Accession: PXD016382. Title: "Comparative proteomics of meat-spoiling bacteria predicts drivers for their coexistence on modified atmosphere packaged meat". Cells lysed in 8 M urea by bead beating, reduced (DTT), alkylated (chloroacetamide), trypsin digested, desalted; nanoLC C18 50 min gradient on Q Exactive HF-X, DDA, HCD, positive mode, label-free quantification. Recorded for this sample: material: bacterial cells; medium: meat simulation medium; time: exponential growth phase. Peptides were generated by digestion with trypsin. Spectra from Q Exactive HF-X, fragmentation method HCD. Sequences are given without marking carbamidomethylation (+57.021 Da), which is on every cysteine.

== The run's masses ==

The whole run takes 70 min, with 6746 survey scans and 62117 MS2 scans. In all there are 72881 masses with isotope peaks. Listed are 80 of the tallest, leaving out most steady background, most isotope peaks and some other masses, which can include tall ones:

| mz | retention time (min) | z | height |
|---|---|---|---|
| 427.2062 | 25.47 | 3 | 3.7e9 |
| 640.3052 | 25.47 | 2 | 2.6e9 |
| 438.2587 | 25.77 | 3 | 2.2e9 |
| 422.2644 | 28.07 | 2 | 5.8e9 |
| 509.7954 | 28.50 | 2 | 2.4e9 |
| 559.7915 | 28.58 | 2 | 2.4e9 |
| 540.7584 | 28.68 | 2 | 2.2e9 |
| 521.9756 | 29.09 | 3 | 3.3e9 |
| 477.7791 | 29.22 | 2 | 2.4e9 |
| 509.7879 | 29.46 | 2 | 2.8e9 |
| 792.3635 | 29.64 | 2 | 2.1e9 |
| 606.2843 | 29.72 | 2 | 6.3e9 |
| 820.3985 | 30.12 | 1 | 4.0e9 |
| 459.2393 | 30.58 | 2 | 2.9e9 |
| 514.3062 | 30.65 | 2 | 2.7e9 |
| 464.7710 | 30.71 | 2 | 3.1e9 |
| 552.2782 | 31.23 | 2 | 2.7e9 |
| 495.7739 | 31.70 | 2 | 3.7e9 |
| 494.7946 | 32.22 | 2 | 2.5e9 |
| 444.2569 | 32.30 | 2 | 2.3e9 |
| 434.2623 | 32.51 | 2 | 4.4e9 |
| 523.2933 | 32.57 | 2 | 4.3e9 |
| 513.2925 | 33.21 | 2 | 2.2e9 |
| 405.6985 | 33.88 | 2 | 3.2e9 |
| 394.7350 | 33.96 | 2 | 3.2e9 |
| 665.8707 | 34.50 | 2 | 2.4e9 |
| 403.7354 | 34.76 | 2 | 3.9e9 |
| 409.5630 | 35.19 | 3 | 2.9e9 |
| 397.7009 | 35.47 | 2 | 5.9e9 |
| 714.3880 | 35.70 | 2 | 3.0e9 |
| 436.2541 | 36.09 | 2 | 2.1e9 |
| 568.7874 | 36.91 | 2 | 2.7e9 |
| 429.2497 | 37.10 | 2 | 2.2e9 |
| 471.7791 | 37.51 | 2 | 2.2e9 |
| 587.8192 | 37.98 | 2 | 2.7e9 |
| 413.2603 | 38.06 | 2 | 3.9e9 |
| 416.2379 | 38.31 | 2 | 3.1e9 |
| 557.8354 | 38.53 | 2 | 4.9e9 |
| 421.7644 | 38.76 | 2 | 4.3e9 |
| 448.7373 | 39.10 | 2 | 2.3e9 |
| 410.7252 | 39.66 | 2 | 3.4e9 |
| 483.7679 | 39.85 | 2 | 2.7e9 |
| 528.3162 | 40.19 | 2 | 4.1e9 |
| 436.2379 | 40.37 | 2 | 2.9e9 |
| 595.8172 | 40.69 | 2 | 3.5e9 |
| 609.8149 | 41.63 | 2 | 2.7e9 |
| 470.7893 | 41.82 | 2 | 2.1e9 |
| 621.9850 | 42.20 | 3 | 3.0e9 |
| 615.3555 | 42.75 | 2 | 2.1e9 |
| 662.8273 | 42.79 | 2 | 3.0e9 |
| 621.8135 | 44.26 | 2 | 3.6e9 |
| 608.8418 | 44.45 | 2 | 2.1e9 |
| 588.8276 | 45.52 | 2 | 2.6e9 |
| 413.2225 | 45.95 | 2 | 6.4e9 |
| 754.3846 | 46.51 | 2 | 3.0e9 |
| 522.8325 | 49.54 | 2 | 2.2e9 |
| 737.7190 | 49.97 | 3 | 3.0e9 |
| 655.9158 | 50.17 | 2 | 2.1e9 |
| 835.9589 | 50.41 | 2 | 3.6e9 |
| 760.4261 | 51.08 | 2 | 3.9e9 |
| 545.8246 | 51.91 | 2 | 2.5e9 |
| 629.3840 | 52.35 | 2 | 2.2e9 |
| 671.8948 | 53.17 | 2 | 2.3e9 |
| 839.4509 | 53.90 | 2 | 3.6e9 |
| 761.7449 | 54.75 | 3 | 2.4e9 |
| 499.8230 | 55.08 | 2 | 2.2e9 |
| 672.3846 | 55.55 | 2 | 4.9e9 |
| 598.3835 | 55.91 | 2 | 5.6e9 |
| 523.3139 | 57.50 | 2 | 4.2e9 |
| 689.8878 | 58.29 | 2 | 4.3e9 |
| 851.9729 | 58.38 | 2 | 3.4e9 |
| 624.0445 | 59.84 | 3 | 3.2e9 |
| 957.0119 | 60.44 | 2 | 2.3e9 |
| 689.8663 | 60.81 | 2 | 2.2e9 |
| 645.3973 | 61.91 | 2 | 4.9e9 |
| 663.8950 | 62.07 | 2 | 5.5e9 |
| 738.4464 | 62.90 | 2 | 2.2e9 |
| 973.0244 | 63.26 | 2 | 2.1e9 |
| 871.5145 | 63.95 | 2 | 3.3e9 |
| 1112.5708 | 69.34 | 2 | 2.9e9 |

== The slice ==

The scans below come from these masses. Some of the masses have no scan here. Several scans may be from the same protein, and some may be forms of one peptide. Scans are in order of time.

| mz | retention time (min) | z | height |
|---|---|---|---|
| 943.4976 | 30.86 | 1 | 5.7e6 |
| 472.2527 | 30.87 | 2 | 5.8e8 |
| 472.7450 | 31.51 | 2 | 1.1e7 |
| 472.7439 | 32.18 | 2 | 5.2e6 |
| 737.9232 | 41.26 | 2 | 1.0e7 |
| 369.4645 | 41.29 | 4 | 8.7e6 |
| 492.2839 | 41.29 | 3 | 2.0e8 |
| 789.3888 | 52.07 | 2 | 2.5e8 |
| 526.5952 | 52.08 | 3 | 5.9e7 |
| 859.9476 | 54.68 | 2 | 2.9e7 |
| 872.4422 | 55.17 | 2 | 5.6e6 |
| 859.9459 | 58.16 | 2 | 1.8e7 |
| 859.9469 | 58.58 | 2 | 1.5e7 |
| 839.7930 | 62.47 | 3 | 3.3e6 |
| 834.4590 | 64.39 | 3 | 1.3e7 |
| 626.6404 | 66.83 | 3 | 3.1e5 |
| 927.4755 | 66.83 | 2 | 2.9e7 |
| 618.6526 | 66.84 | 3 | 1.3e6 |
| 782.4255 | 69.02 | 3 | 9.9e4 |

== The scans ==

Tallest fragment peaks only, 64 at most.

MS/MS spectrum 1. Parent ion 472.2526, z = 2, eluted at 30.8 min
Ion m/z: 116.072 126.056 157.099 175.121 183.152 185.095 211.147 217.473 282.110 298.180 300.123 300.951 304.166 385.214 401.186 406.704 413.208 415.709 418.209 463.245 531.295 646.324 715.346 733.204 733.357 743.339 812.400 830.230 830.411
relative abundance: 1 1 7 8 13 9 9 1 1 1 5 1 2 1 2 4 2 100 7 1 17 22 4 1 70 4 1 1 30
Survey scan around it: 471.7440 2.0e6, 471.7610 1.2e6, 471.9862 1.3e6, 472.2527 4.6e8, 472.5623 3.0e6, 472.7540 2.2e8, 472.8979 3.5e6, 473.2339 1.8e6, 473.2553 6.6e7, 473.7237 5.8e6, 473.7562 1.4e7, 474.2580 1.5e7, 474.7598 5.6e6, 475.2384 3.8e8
Peak annotations:
415.709  y7 2+
733.357  y6
830.411  y7
646.324  y5
531.295  y4
183.152  a2
185.095  PS internal
211.147  b2
175.121  y1
157.099  PS-CO internal
418.209  y3
300.123  PSD internal
715.346  y6-H2O
406.704  y7-H2O 2+
413.208  b4
304.166  y2
401.186  y3-NH3
385.214  a4
298.180  b3
463.245  prec-H2O 2+
812.400  y7-H2O
282.110  PSD-H2O internal
Interpretation: LPSDINER (prob. 99%)
Protein: Uracil phosphoribosyltransferase (upp, A0A2R7ZYI6)

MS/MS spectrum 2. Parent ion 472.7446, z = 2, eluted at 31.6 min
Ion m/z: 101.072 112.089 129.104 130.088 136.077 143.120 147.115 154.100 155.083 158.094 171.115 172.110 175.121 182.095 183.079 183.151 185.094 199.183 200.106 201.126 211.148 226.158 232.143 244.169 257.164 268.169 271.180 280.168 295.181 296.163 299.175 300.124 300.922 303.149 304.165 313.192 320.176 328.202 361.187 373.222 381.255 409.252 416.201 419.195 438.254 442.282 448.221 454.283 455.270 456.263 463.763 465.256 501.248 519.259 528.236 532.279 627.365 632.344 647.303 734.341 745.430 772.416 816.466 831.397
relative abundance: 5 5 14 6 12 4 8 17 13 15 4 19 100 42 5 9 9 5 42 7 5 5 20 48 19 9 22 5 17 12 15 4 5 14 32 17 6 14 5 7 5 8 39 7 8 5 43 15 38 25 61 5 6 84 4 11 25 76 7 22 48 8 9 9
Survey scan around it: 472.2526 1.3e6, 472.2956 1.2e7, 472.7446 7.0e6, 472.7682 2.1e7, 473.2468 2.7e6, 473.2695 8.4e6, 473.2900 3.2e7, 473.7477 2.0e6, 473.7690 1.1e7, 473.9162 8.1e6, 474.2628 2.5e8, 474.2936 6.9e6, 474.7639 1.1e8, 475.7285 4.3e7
Against scan 1, this peptide measures about 0.98 Da heavier. Recurring here: that scan's b2, y1 and y2. Shifted by that mass: scan 1's y3 to 419.195, y4 to 532.279, y5 to 647.303, y6 to 734.341, y7 to 831.397.
Peak annotations:
175.121  y1
416.201  y7 2+
304.165  y2
734.341  y6
158.094  y1-NH3
532.279  y4
831.397  y7
183.151  a2
647.303  y5
419.195  y3
112.089  Imm-R-NH3
211.148  b2
280.168  b3-H2O
300.124  PSD internal
528.236  PSDIN[Deamidated] internal
Interpretation: LPSDIN[Deamidated]ER (prob. 99%)
Protein: Uracil phosphoribosyltransferase (upp, A0A2R7ZYI6)

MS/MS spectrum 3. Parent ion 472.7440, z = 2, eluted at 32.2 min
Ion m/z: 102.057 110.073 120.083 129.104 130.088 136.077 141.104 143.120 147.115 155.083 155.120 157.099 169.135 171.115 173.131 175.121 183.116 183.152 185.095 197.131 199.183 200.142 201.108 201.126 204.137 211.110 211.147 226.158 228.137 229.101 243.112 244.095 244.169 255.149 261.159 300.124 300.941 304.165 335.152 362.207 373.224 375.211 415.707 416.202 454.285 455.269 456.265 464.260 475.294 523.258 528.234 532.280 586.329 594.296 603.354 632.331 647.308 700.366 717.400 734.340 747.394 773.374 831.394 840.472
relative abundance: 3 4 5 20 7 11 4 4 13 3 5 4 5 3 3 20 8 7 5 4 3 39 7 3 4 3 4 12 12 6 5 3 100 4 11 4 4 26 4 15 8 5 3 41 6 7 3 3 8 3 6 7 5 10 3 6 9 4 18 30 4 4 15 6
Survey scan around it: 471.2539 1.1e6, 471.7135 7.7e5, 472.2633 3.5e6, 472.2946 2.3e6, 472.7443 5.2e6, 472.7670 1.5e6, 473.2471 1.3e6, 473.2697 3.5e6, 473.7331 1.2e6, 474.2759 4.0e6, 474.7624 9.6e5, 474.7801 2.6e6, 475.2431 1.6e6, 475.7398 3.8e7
The same precursor as scan 2. Recurring here: scan 2's b2, y1, y2, y4, y5, y6, y7 and y7 2+.
Peak annotations:
416.202  y7 2+
734.340  y6
304.165  y2
175.121  y1
831.394  y7
647.308  y5
532.280  y4
183.152  a2
528.234  PSDIN[Deamidated] internal
211.147  b2
300.124  PSD internal
102.057  Imm-E
Interpretation: LPSDIN[Deamidated]ER (prob. 98%)
Protein: Uracil phosphoribosyltransferase (upp, A0A2R7ZYI6)

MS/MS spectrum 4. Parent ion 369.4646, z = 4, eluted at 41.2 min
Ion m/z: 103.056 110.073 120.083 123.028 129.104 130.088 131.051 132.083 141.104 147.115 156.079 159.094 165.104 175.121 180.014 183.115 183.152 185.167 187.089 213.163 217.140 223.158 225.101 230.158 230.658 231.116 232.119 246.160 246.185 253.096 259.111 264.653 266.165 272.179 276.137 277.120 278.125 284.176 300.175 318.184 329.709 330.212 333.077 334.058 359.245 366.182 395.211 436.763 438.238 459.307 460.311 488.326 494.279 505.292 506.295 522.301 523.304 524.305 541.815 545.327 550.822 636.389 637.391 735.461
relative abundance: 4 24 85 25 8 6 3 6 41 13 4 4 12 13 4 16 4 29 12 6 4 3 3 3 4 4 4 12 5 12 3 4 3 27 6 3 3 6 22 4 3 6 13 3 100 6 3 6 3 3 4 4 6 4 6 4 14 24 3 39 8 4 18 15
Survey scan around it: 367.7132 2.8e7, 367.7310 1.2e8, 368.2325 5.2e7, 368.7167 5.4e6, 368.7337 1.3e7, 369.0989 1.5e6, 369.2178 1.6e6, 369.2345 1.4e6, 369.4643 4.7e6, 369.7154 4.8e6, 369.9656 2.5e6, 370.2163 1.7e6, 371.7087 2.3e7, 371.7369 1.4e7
Peak annotations:
120.083  Imm-F
110.073  Imm-H
735.461  y6
523.304  b9-H2O 2+
147.115  y1
550.822  y9 2+
129.104  y1-H2O
276.137  b2
130.088  y1-NH3
366.182  LDH internal
284.176  y2
436.763  y7 2+
494.279  y8 2+
259.111  b2-NH3
541.815  y9-H2O 2+
266.165  y2-H2O
395.211  y3-NH3
Interpretation: FQVLDHPLIQHK (prob. 99%)
Protein: Uracil phosphoribosyltransferase (upp, A0A2R7ZYI6)

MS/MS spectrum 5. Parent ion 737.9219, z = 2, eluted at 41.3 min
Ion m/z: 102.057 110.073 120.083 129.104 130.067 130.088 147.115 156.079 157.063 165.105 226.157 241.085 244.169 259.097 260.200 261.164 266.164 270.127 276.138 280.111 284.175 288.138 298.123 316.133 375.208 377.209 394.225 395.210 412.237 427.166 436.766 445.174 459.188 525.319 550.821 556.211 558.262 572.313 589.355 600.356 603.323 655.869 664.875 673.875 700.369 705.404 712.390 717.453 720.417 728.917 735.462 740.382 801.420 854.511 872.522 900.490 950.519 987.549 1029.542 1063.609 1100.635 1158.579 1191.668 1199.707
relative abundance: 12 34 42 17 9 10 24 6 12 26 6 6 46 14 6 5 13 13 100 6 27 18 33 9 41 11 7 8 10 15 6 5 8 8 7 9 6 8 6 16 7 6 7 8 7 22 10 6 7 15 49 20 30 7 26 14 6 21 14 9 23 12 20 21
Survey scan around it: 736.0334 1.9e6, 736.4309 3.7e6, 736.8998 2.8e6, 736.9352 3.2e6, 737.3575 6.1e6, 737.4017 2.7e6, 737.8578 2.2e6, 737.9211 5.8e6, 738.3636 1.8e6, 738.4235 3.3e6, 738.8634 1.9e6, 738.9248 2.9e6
The same neutral mass as scan 4, in a different charge state and at about the same time. The peaks in common include that scan's b2, y1, y2, y6, y7 2+ and y9 2+.
Peak annotations:
276.138  b2
735.462  y6
120.083  Imm-F
375.208  b3
110.073  Imm-H
284.175  y2
872.522  y7
147.115  y1
1100.635  y9
1199.707  y10
987.549  y8
740.382  b6
1191.668  b10
129.104  y1-H2O
600.356  y10 2+
728.917  prec-H2O 2+
266.164  y2-H2O
130.088  y1-NH3
712.390  a6
412.237  y3
1063.609  b9
525.319  y4
395.210  y3-NH3
550.821  y9 2+
394.225  y3-H2O
603.323  b5
664.875  b11 2+
436.766  y7 2+
655.869  y11-NH3 2+
589.355  PLIQH internal
950.519  b8
Interpretation: FQVLDHPLIQHK (prob. 99%)
Protein: Uracil phosphoribosyltransferase (upp, A0A2R7ZYI6)
Likely co-fragmented peptide: EWEEVTQNDVPK, charge 2, m/z 737.36; its peaks: y2 244.169, b2 316.133, b3 445.174, y5 572.313, y6 700.369, y7 801.420, y8 900.490, y10 1158.579

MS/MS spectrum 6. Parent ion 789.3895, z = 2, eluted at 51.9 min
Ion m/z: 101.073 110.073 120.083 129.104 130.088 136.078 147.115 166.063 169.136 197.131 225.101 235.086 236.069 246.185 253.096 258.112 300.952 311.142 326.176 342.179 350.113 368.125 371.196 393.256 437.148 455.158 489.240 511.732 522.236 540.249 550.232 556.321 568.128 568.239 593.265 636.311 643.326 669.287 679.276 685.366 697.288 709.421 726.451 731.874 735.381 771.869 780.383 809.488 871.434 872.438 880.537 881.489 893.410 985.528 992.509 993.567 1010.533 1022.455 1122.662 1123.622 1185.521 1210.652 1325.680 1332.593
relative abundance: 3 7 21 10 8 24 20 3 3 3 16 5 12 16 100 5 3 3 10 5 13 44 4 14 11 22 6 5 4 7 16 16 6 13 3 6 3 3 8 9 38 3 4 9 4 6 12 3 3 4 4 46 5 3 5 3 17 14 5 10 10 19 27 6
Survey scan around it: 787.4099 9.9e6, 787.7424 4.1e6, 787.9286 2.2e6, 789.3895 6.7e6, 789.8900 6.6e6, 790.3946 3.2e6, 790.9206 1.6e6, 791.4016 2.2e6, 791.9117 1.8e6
Peak annotations:
253.096  b2
881.489  y7
368.125  b3
697.288  b6
1325.680  y11
136.078  Imm-Y
455.158  b4
120.083  Imm-F
147.115  y1
1210.652  y10
1010.533  y8
550.232  b5-H2O
556.321  y4
225.101  a2
246.185  y2
393.256  y3
1022.455  b9
568.239  b5
350.113  b3-H2O
780.383  prec-H2O 2+
437.148  b4-H2O
129.104  y1-H2O
1185.521  b10
326.176  EPV internal
1123.622  y9
731.874  y12 2+
685.366  y5
679.276  b6-H2O
130.088  y1-NH3
110.073  Imm-H
540.249  a5
636.311  PVEYF internal
489.240  PVEY internal
1332.593  b11
235.086  b2-H2O
511.732  b9 2+
893.410  b8
735.381  PVEYFV internal
311.142  YF internal
593.265  b10 2+
169.136  PV-CO internal
197.131  PV internal
Interpretation: DHDSLEPVEYFVK (prob. 99%)
Protein: Uracil phosphoribosyltransferase (upp, A0A2R7ZYI6)

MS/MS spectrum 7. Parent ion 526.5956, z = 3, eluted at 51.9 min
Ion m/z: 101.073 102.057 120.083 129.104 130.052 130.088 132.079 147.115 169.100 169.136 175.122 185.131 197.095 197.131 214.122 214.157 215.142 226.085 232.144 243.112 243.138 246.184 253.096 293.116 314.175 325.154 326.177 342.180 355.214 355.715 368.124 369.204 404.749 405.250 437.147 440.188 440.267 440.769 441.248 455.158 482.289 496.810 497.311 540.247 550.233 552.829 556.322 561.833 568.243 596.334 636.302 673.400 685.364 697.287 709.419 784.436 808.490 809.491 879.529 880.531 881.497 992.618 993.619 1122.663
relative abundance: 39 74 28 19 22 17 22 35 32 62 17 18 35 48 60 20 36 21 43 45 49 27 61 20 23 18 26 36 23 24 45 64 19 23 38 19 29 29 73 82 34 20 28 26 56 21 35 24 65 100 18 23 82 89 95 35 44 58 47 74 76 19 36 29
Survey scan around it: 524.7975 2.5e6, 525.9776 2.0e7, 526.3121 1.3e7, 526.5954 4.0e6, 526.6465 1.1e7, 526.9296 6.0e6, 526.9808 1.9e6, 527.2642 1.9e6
The same neutral mass as scan 6, at another charge and at about the same time. Recurring here: that scan's b4, b5, b6, y1, y2, y4, y5 and y7.
Peak annotations:
697.287  b6
685.364  y5
455.158  b4
881.497  y7
102.057  Imm-E
441.248  y7 2+
568.243  b5
253.096  b2
550.233  b5-H2O
197.131  y3 2+
368.124  b3
437.147  b4-H2O
784.436  y6
147.115  y1
556.322  y4
120.083  Imm-F
246.184  y2
326.177  EPV internal
540.247  a5
440.188  EYF internal
129.104  y1-H2O
130.088  y1-NH3
Interpretation: DHDSLEPVEYFVK (prob. 99%)
Protein: Uracil phosphoribosyltransferase (upp, A0A2R7ZYI6)
Likely co-fragmented peptide: VNQLELAVINLHGR, charge 3, m/z 525.98; its peaks: y1 175.122, b2 214.122, y2 232.144, b3 342.180, y3 369.204, y4 482.289, y5 596.334, y6 709.419, y7 808.490, y8 879.529, y9 992.618

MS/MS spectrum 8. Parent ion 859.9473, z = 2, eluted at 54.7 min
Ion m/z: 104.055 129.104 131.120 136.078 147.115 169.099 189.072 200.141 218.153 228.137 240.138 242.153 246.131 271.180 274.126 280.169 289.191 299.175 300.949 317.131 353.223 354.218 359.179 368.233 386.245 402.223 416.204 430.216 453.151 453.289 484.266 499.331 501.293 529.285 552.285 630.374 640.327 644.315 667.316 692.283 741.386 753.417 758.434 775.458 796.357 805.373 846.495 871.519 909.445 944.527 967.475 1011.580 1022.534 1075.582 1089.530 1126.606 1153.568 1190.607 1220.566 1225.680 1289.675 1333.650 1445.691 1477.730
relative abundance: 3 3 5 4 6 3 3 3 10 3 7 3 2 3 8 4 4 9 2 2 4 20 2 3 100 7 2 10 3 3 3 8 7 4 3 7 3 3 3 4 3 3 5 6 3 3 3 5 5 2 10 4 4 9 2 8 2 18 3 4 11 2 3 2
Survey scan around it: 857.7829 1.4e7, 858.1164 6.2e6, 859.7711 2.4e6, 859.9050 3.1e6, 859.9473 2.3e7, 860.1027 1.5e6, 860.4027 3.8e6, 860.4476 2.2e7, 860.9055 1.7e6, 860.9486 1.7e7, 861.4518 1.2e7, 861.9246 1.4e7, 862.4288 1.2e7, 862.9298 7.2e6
Peak annotations:
386.245  y4
1190.607  y11
1289.675  y12
218.153  y2
430.216  b5
1075.582  y10
299.175  b4
1126.606  y11-CH4SO
499.331  y5
402.223  a5
630.374  y6
240.138  PAA internal
501.293  a6
147.115  y1
871.519  y8
758.434  y7
1225.680  y12-CH4SO
289.191  y3
529.285  b6
1011.580  y10-CH4SO
353.223  IPAA internal
1220.566  b12
189.072  GM internal
129.104  y1-H2O
104.055  Imm-M
228.137  GLG internal
242.153  b3
169.099  PA internal
368.233  y4-H2O
644.315  b7
200.141  y2-H2O
271.180  y3-H2O
1333.650  b13
1089.530  b11
1477.730  y14
359.179  GLGM internal
Interpretation: AGLGMVDGM[Oxidation]LQMIPAAK (prob. 99%)
Protein: Uracil phosphoribosyltransferase (upp, A0A2R7ZYI6)

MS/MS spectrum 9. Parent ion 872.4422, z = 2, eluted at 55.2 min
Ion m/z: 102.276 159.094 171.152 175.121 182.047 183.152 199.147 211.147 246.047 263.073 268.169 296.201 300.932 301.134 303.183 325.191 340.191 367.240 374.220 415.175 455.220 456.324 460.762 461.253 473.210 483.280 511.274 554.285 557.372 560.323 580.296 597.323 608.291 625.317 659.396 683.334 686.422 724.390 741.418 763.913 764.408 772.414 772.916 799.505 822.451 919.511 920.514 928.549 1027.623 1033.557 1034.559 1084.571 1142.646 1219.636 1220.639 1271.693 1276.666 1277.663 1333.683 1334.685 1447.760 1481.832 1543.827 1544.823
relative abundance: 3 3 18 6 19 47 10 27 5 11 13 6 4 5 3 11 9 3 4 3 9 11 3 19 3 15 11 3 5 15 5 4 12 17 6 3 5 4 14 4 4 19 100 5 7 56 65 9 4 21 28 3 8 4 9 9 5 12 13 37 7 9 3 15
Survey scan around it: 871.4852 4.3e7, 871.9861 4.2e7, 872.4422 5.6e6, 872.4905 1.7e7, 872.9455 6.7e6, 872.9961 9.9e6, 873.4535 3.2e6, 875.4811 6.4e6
Peak annotations:
741.418  y13 2+
456.324  y4
263.073  b2
1481.832  y13
1271.693  y11
928.549  y8
1142.646  y10
557.372  y5
799.505  y7
686.422  y6
1027.623  y9
473.210  b4
Interpretation: DM[Oxidation]PLEDVEIETPLVK (prob. 90%)
Protein: Uracil phosphoribosyltransferase (upp, A0A2R7ZYI6)

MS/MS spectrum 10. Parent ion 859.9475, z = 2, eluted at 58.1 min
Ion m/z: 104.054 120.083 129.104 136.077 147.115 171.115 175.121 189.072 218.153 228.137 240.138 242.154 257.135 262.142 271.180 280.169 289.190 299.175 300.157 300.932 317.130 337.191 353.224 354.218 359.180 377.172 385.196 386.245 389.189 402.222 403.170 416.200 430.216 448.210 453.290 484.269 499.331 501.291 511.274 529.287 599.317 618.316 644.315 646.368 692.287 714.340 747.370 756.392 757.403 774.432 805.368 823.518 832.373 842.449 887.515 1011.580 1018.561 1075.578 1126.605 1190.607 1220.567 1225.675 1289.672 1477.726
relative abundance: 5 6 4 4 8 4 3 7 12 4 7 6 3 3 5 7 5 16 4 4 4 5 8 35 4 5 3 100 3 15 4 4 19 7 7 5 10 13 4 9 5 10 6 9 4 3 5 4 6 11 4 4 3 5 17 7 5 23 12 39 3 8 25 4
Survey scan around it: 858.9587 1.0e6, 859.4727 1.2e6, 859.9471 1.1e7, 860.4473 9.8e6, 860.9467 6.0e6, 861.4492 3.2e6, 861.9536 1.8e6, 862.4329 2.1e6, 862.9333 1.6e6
The same precursor as scan 8, but 3 min later. A modification may sit on another residue here, which would move the fragments between the two sites. Shared peaks include scan 8's y2, y3, y4, y5, y10, y11, y12 and y14.
Peak annotations:
386.245  y4
1190.607  y11
1289.672  y12
1075.578  y10
430.216  b5
887.515  y8
299.175  b4
402.222  a5
501.291  a6
1126.605  y11-CH4SO
218.153  y2
774.432  y7
499.331  y5
646.368  y6
529.287  b6
1225.675  y12-CH4SO
147.115  y1
353.224  IPAA internal
1011.580  y10-CH4SO
240.138  PAA internal
189.072  GM internal
644.315  b7
242.154  b3
757.403  y7-NH3
1018.561  y9
104.054  Imm-M
289.190  y3
271.180  y3-H2O
823.518  y8-CH4SO
129.104  y1-H2O
359.180  GLGM internal
1477.726  y14
228.137  GLG internal
403.170  GMVD internal
511.274  b6-H2O
171.115  GL internal
1220.567  b12
832.373  b9
389.189  LQM[Oxidation] internal
Interpretation: AGLGMVDGMLQM[Oxidation]IPAAK (prob. 99%)
Protein: Uracil phosphoribosyltransferase (upp, A0A2R7ZYI6)

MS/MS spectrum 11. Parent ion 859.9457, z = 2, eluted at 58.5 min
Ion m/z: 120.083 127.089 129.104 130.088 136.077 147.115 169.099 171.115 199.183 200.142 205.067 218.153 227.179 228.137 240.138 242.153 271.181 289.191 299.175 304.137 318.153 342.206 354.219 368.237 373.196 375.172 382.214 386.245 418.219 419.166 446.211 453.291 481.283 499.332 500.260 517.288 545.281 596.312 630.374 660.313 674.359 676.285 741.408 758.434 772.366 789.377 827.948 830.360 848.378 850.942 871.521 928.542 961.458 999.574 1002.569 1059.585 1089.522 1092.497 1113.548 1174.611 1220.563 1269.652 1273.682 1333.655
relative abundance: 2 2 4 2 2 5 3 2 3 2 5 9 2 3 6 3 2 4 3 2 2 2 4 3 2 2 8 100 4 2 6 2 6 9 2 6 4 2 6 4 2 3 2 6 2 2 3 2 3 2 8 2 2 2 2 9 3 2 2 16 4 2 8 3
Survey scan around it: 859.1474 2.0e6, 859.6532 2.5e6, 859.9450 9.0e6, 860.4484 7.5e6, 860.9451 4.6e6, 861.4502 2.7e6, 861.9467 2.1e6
Same precursor as scan 8, but 4 min later. A modification may sit on another residue here, which would move the fragments between the two sites. The peaks in common include that scan's y1, y2, y3, y4, y5, y6, y7 and y8.
Peak annotations:
386.245  y4
1174.611  y11
1059.585  y10
218.153  y2
499.332  y5
1273.682  y12
382.214  b5-CH4SO
871.521  y8
446.211  b5
240.138  PAA internal
517.288  a6
630.374  y6
758.434  y7
481.283  b6-CH4SO
205.067  GM[Oxidation] internal
147.115  y1
545.281  b6
289.191  y3
1220.563  b12
129.104  y1-H2O
418.219  a5
660.313  b7
299.175  b4
827.948  prec-CH4SO 2+
169.099  PA internal
848.378  b9
1089.522  b11
1333.655  b13
368.237  y4-H2O
228.137  GLG internal
242.153  b3
961.458  b10
1002.569  y9
850.942  prec-H2O 2+
741.408  y7-NH3
200.142  y2-H2O
830.360  b9-H2O
318.153  LGM[Oxidation] internal
419.166  GM[Oxidation]VD internal
373.196  MLQ internal
171.115  GL internal
130.088  y1-NH3
596.312  b7-CH4SO
304.137  GM[Oxidation]V internal
375.172  GLGM[Oxidation] internal
1269.652  b13-CH4SO
271.181  y3-H2O
Interpretation: AGLGM[Oxidation]VDGMLQMIPAAK (prob. 99%)
Protein: Uracil phosphoribosyltransferase (upp, A0A2R7ZYI6)

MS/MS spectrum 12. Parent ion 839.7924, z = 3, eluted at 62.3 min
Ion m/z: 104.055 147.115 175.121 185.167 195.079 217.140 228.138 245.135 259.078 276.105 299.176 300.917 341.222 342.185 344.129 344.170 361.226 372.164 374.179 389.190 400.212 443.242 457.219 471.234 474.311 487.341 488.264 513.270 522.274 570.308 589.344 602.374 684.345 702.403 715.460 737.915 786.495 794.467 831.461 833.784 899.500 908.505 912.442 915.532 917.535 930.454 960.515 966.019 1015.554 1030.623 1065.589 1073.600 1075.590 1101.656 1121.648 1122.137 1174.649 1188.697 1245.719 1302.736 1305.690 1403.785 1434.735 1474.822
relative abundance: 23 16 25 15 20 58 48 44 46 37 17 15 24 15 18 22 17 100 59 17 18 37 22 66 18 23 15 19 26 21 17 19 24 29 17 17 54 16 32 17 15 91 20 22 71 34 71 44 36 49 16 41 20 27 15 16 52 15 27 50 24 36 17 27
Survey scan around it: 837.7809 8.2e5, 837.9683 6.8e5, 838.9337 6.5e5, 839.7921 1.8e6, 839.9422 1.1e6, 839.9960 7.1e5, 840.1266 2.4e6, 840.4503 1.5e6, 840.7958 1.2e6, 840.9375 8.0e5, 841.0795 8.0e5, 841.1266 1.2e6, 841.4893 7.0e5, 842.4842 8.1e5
Peak annotations:
372.164  b3-NH3
908.505  y18 2+
917.535  y8
471.234  b4-NH3
786.495  y7
1302.736  y13
1030.623  y9
259.078  b2-NH3
966.019  y19 2+
276.105  b2
1015.554  y20 2+
1403.785  y14
930.454  b8
702.403  y14 2+
1474.822  y15
1245.719  y12
1101.656  y10
175.121  y1
684.345  b6-H2O
104.055  Imm-M
487.341  y4
457.219  DPML internal
570.308  b5-NH3
912.442  b8-H2O
602.374  y5
344.129  DPM internal
737.915  y15 2+
715.460  y6
833.784  prec-H2O 3+
389.190  b3
1188.697  y11
488.264  b4
899.500  y18-H2O 2+
Interpretation: QM[Oxidation]LVVDPMLATGGSAIMAIDALKR (prob. 99%)
Protein: Uracil phosphoribosyltransferase (upp, A0A2R7ZYI6)
Likely co-fragmented peptide: MLEMTIEELDLSVR, charge 2, m/z 839.94; its peaks: b2 245.135, y3 361.226, b3 374.179, y4 474.311, y8 960.515, y9 1073.600, y10 1174.649, y11 1305.690, y12 1434.735

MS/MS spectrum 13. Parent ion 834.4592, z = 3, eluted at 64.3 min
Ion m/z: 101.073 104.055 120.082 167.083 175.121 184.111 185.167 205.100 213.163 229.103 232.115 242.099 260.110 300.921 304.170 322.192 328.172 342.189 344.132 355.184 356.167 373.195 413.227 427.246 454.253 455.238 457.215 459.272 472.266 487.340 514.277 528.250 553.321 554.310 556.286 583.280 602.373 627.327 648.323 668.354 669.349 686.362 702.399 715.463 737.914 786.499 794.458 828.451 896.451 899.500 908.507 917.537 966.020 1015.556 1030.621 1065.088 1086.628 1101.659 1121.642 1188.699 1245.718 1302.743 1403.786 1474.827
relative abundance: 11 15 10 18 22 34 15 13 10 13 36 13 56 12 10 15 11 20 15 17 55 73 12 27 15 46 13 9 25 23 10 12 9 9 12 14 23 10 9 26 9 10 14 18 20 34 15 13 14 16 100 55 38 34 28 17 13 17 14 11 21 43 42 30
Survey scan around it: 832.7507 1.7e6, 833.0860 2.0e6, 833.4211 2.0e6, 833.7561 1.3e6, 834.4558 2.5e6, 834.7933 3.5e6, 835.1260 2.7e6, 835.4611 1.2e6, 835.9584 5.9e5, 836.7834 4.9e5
Compared with scan 12, this peptide measures about 16.00 Da lighter. Recurring here: scan 12's y13, y14, y14 2+, y15, y15 2+, y18 2+, y19 2+ and y20 2+. Moved by the same mass: that scan's b2 to 260.110, b3 to 373.195, b4 to 472.266.
Peak annotations:
908.507  y18 2+
373.195  b3
260.110  b2
356.167  b3-NH3
917.537  y8
455.238  b4-NH3
1302.743  y13
1403.786  y14
966.020  y19 2+
232.115  a2
1015.556  y20 2+
786.499  y7
1474.827  y15
1030.621  y9
668.354  b6-H2O
472.266  b4
487.340  y4
602.373  y5
175.121  y1
1245.718  y12
342.189  PML internal
737.914  y15 2+
715.463  y6
1101.659  y10
355.184  b3-H2O
1065.088  y21 2+
899.500  y18-H2O 2+
344.132  DPM internal
454.253  b4-H2O
104.055  Imm-M
185.167  LV-CO internal
794.458  y16 2+
702.399  y14 2+
896.451  b8-H2O
1121.642  y22 2+
229.103  PM internal
457.215  DPML internal
828.451  prec-H2O 3+
242.099  b2-H2O
413.227  PMLA internal
1188.699  y11
101.073  a1
514.277  PMLAT internal
213.163  LV internal
686.362  b6
554.310  b5-NH3
459.272  y8 2+
553.321  b5-H2O
Interpretation: QMLVVDPMLATGGSAIMAIDALKR (prob. 99%)
Protein: Uracil phosphoribosyltransferase (upp, A0A2R7ZYI6)

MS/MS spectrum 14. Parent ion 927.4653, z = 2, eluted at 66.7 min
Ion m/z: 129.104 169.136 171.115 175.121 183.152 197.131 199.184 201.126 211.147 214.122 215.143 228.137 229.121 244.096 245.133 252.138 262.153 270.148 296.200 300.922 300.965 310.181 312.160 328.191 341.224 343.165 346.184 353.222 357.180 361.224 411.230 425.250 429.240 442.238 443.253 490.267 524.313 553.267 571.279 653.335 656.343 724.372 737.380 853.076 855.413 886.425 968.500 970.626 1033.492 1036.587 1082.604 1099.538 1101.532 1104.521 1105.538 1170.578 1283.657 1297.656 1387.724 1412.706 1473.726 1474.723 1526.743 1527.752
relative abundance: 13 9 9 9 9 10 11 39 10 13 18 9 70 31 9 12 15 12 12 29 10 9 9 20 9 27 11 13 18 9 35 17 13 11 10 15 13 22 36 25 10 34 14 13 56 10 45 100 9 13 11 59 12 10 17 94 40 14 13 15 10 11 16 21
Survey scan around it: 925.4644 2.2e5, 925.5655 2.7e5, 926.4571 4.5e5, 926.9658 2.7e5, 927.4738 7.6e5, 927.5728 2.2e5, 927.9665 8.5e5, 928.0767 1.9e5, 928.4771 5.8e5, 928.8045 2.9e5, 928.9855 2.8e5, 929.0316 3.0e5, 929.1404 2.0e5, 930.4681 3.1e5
Peak annotations:
1170.578  y10
229.121  b2
1099.538  y9
855.413  y7
968.500  y8
1283.657  y11
201.126  a2
571.279  b5
724.372  y6
244.096  NE internal
343.165  VNE internal
653.335  y5
553.267  b5-H2O
1527.752  y13 isotope
328.191  b3
357.180  NEI internal
1526.743  y13
262.153  y2
1412.706  y12
490.267  y4
214.122  VN internal
442.238  b4
310.181  b3-H2O
361.224  y3
245.133  ML internal
175.121  y1
Interpretation: EVVNEIAMLMAYEVSR (prob. 90%)
Protein: Uracil phosphoribosyltransferase (upp, A0A2R7ZYI6)

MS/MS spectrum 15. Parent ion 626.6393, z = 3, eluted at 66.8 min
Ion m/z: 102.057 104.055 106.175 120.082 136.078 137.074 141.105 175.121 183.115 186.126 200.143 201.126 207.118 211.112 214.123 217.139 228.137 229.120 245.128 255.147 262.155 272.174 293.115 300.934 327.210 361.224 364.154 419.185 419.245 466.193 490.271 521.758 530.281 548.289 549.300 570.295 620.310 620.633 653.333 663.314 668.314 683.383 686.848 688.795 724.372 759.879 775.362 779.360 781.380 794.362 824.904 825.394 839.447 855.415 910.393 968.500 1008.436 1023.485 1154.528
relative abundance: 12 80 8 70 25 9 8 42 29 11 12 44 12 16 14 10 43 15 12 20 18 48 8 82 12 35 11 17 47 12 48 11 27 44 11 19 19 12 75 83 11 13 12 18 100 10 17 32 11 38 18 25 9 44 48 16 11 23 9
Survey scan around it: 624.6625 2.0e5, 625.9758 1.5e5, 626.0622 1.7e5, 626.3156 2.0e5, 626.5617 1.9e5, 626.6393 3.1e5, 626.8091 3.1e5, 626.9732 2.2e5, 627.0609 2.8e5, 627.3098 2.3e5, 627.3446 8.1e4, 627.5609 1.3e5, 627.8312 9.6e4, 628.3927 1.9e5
Against scan 14, this peptide measures about 23.98 Da heavier. Shared peaks include that scan's y1, y2, y3, y4, y5, y6, y7 and y8.
Peak annotations:
724.372  y6
104.055  Imm-M
653.333  y5
490.271  y4
855.415  y7
201.126  a2
175.121  y1
361.224  y3
779.360  b7
825.394  y14 2+
136.078  Imm-Y
1023.485  b9
262.155  y2
211.112  b2-H2O
968.500  y8
229.120  b2
214.123  VN internal
102.057  a1
466.193  VVNE[Cation:Al] internal
245.128  y2-NH3
620.633  prec-H2O 3+
186.126  VN-CO internal
364.154  AYE internal
1154.528  b10
293.115  YE internal
Interpretation: EVVNEIAMLMAYEVSR with an aluminium ion in place of three protons (+23.958 Da); the site is not settled (prob. 90%)
Protein: Uracil phosphoribosyltransferase (upp, A0A2R7ZYI6)

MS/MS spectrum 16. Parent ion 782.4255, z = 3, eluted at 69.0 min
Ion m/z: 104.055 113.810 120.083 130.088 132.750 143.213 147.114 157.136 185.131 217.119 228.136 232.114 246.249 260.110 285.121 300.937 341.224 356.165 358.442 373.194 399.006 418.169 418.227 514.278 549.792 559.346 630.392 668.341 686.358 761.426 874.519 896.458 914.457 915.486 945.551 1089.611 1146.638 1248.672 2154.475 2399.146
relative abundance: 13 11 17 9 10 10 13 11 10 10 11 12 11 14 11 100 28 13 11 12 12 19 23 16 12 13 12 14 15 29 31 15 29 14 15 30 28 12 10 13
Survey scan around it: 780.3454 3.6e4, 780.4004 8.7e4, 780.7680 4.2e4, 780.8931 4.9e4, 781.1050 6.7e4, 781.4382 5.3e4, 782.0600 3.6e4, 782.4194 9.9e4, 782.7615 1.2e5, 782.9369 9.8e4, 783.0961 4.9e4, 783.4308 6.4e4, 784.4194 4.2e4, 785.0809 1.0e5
Against scan 13, the neutral mass is about 156.10 Da lighter. Shared peaks include that scan's b2, b3 and b6. Shifted by that mass: scan 13's y7 to 630.392 (y6 here), y8 to 761.426 (y7 here), y9 to 874.519 (y8 here), y10 to 945.551 (y9 here), y12 to 1089.611 (y11 here).
Peak annotations:
874.519  y8
1089.611  y11
914.457  b8
761.426  y7
1146.638  y12
514.278  PMLAT internal
686.358  b6
896.458  b8-H2O
945.551  y9
260.110  b2
668.341  b6-H2O
104.055  Imm-M
147.114  y1
356.165  b3-NH3
559.346  y5
630.392  y6
373.194  b3
232.114  a2
157.136  LA-CO internal
185.131  LA internal
130.088  y1-NH3
Interpretation: QMLVVDPMLATGGSAIMAIDALK (prob. 99%)
Protein: Uracil phosphoribosyltransferase (upp, A0A2R7ZYI6)

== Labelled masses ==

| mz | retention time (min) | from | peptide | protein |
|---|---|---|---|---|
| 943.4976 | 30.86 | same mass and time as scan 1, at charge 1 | LPSDINER | upp |
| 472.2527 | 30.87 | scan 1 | LPSDINER | upp |
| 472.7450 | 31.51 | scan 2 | LPSDIN[Deamidated]ER | upp |
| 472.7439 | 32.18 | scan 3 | LPSDIN[Deamidated]ER | upp |
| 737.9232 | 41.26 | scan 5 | FQVLDHPLIQHK | upp |
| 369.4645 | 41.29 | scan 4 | FQVLDHPLIQHK | upp |
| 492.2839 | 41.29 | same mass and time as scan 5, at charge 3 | FQVLDHPLIQHK | upp |
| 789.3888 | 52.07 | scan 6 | DHDSLEPVEYFVK | upp |
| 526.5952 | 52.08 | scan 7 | DHDSLEPVEYFVK | upp |
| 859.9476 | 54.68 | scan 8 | AGLGMVDGM[Oxidation]LQMIPAAK | upp |
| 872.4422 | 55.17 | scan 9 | DM[Oxidation]PLEDVEIETPLVK | upp |
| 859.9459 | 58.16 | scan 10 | AGLGMVDGMLQM[Oxidation]IPAAK | upp |
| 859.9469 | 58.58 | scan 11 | AGLGM[Oxidation]VDGMLQMIPAAK | upp |
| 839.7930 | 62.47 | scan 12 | QM[Oxidation]LVVDPMLATGGSAIMAIDALKR | upp |
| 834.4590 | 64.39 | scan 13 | QMLVVDPMLATGGSAIMAIDALKR | upp |
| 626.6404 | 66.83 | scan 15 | EVVNEIAMLMAYEVSR, carrying an aluminium ion in place of three protons (+23.958 Da) at an undetermined site | upp |
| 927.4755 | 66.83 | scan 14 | EVVNEIAMLMAYEVSR | upp |
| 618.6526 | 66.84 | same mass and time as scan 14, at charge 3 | EVVNEIAMLMAYEVSR | upp |
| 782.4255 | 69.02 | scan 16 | QMLVVDPMLATGGSAIMAIDALK | upp |

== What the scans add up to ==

- Scans 1, 2, 3, 4, 5, 6, 7, 8, 9, 10, 11, 12, 13, 14, 15 and 16: 8 peptides of Uracil phosphoribosyltransferase (upp, A0A2R7ZYI6). These scans cover residues 4-15, 31-61, 80-96 and 105-149 of its 209 residues.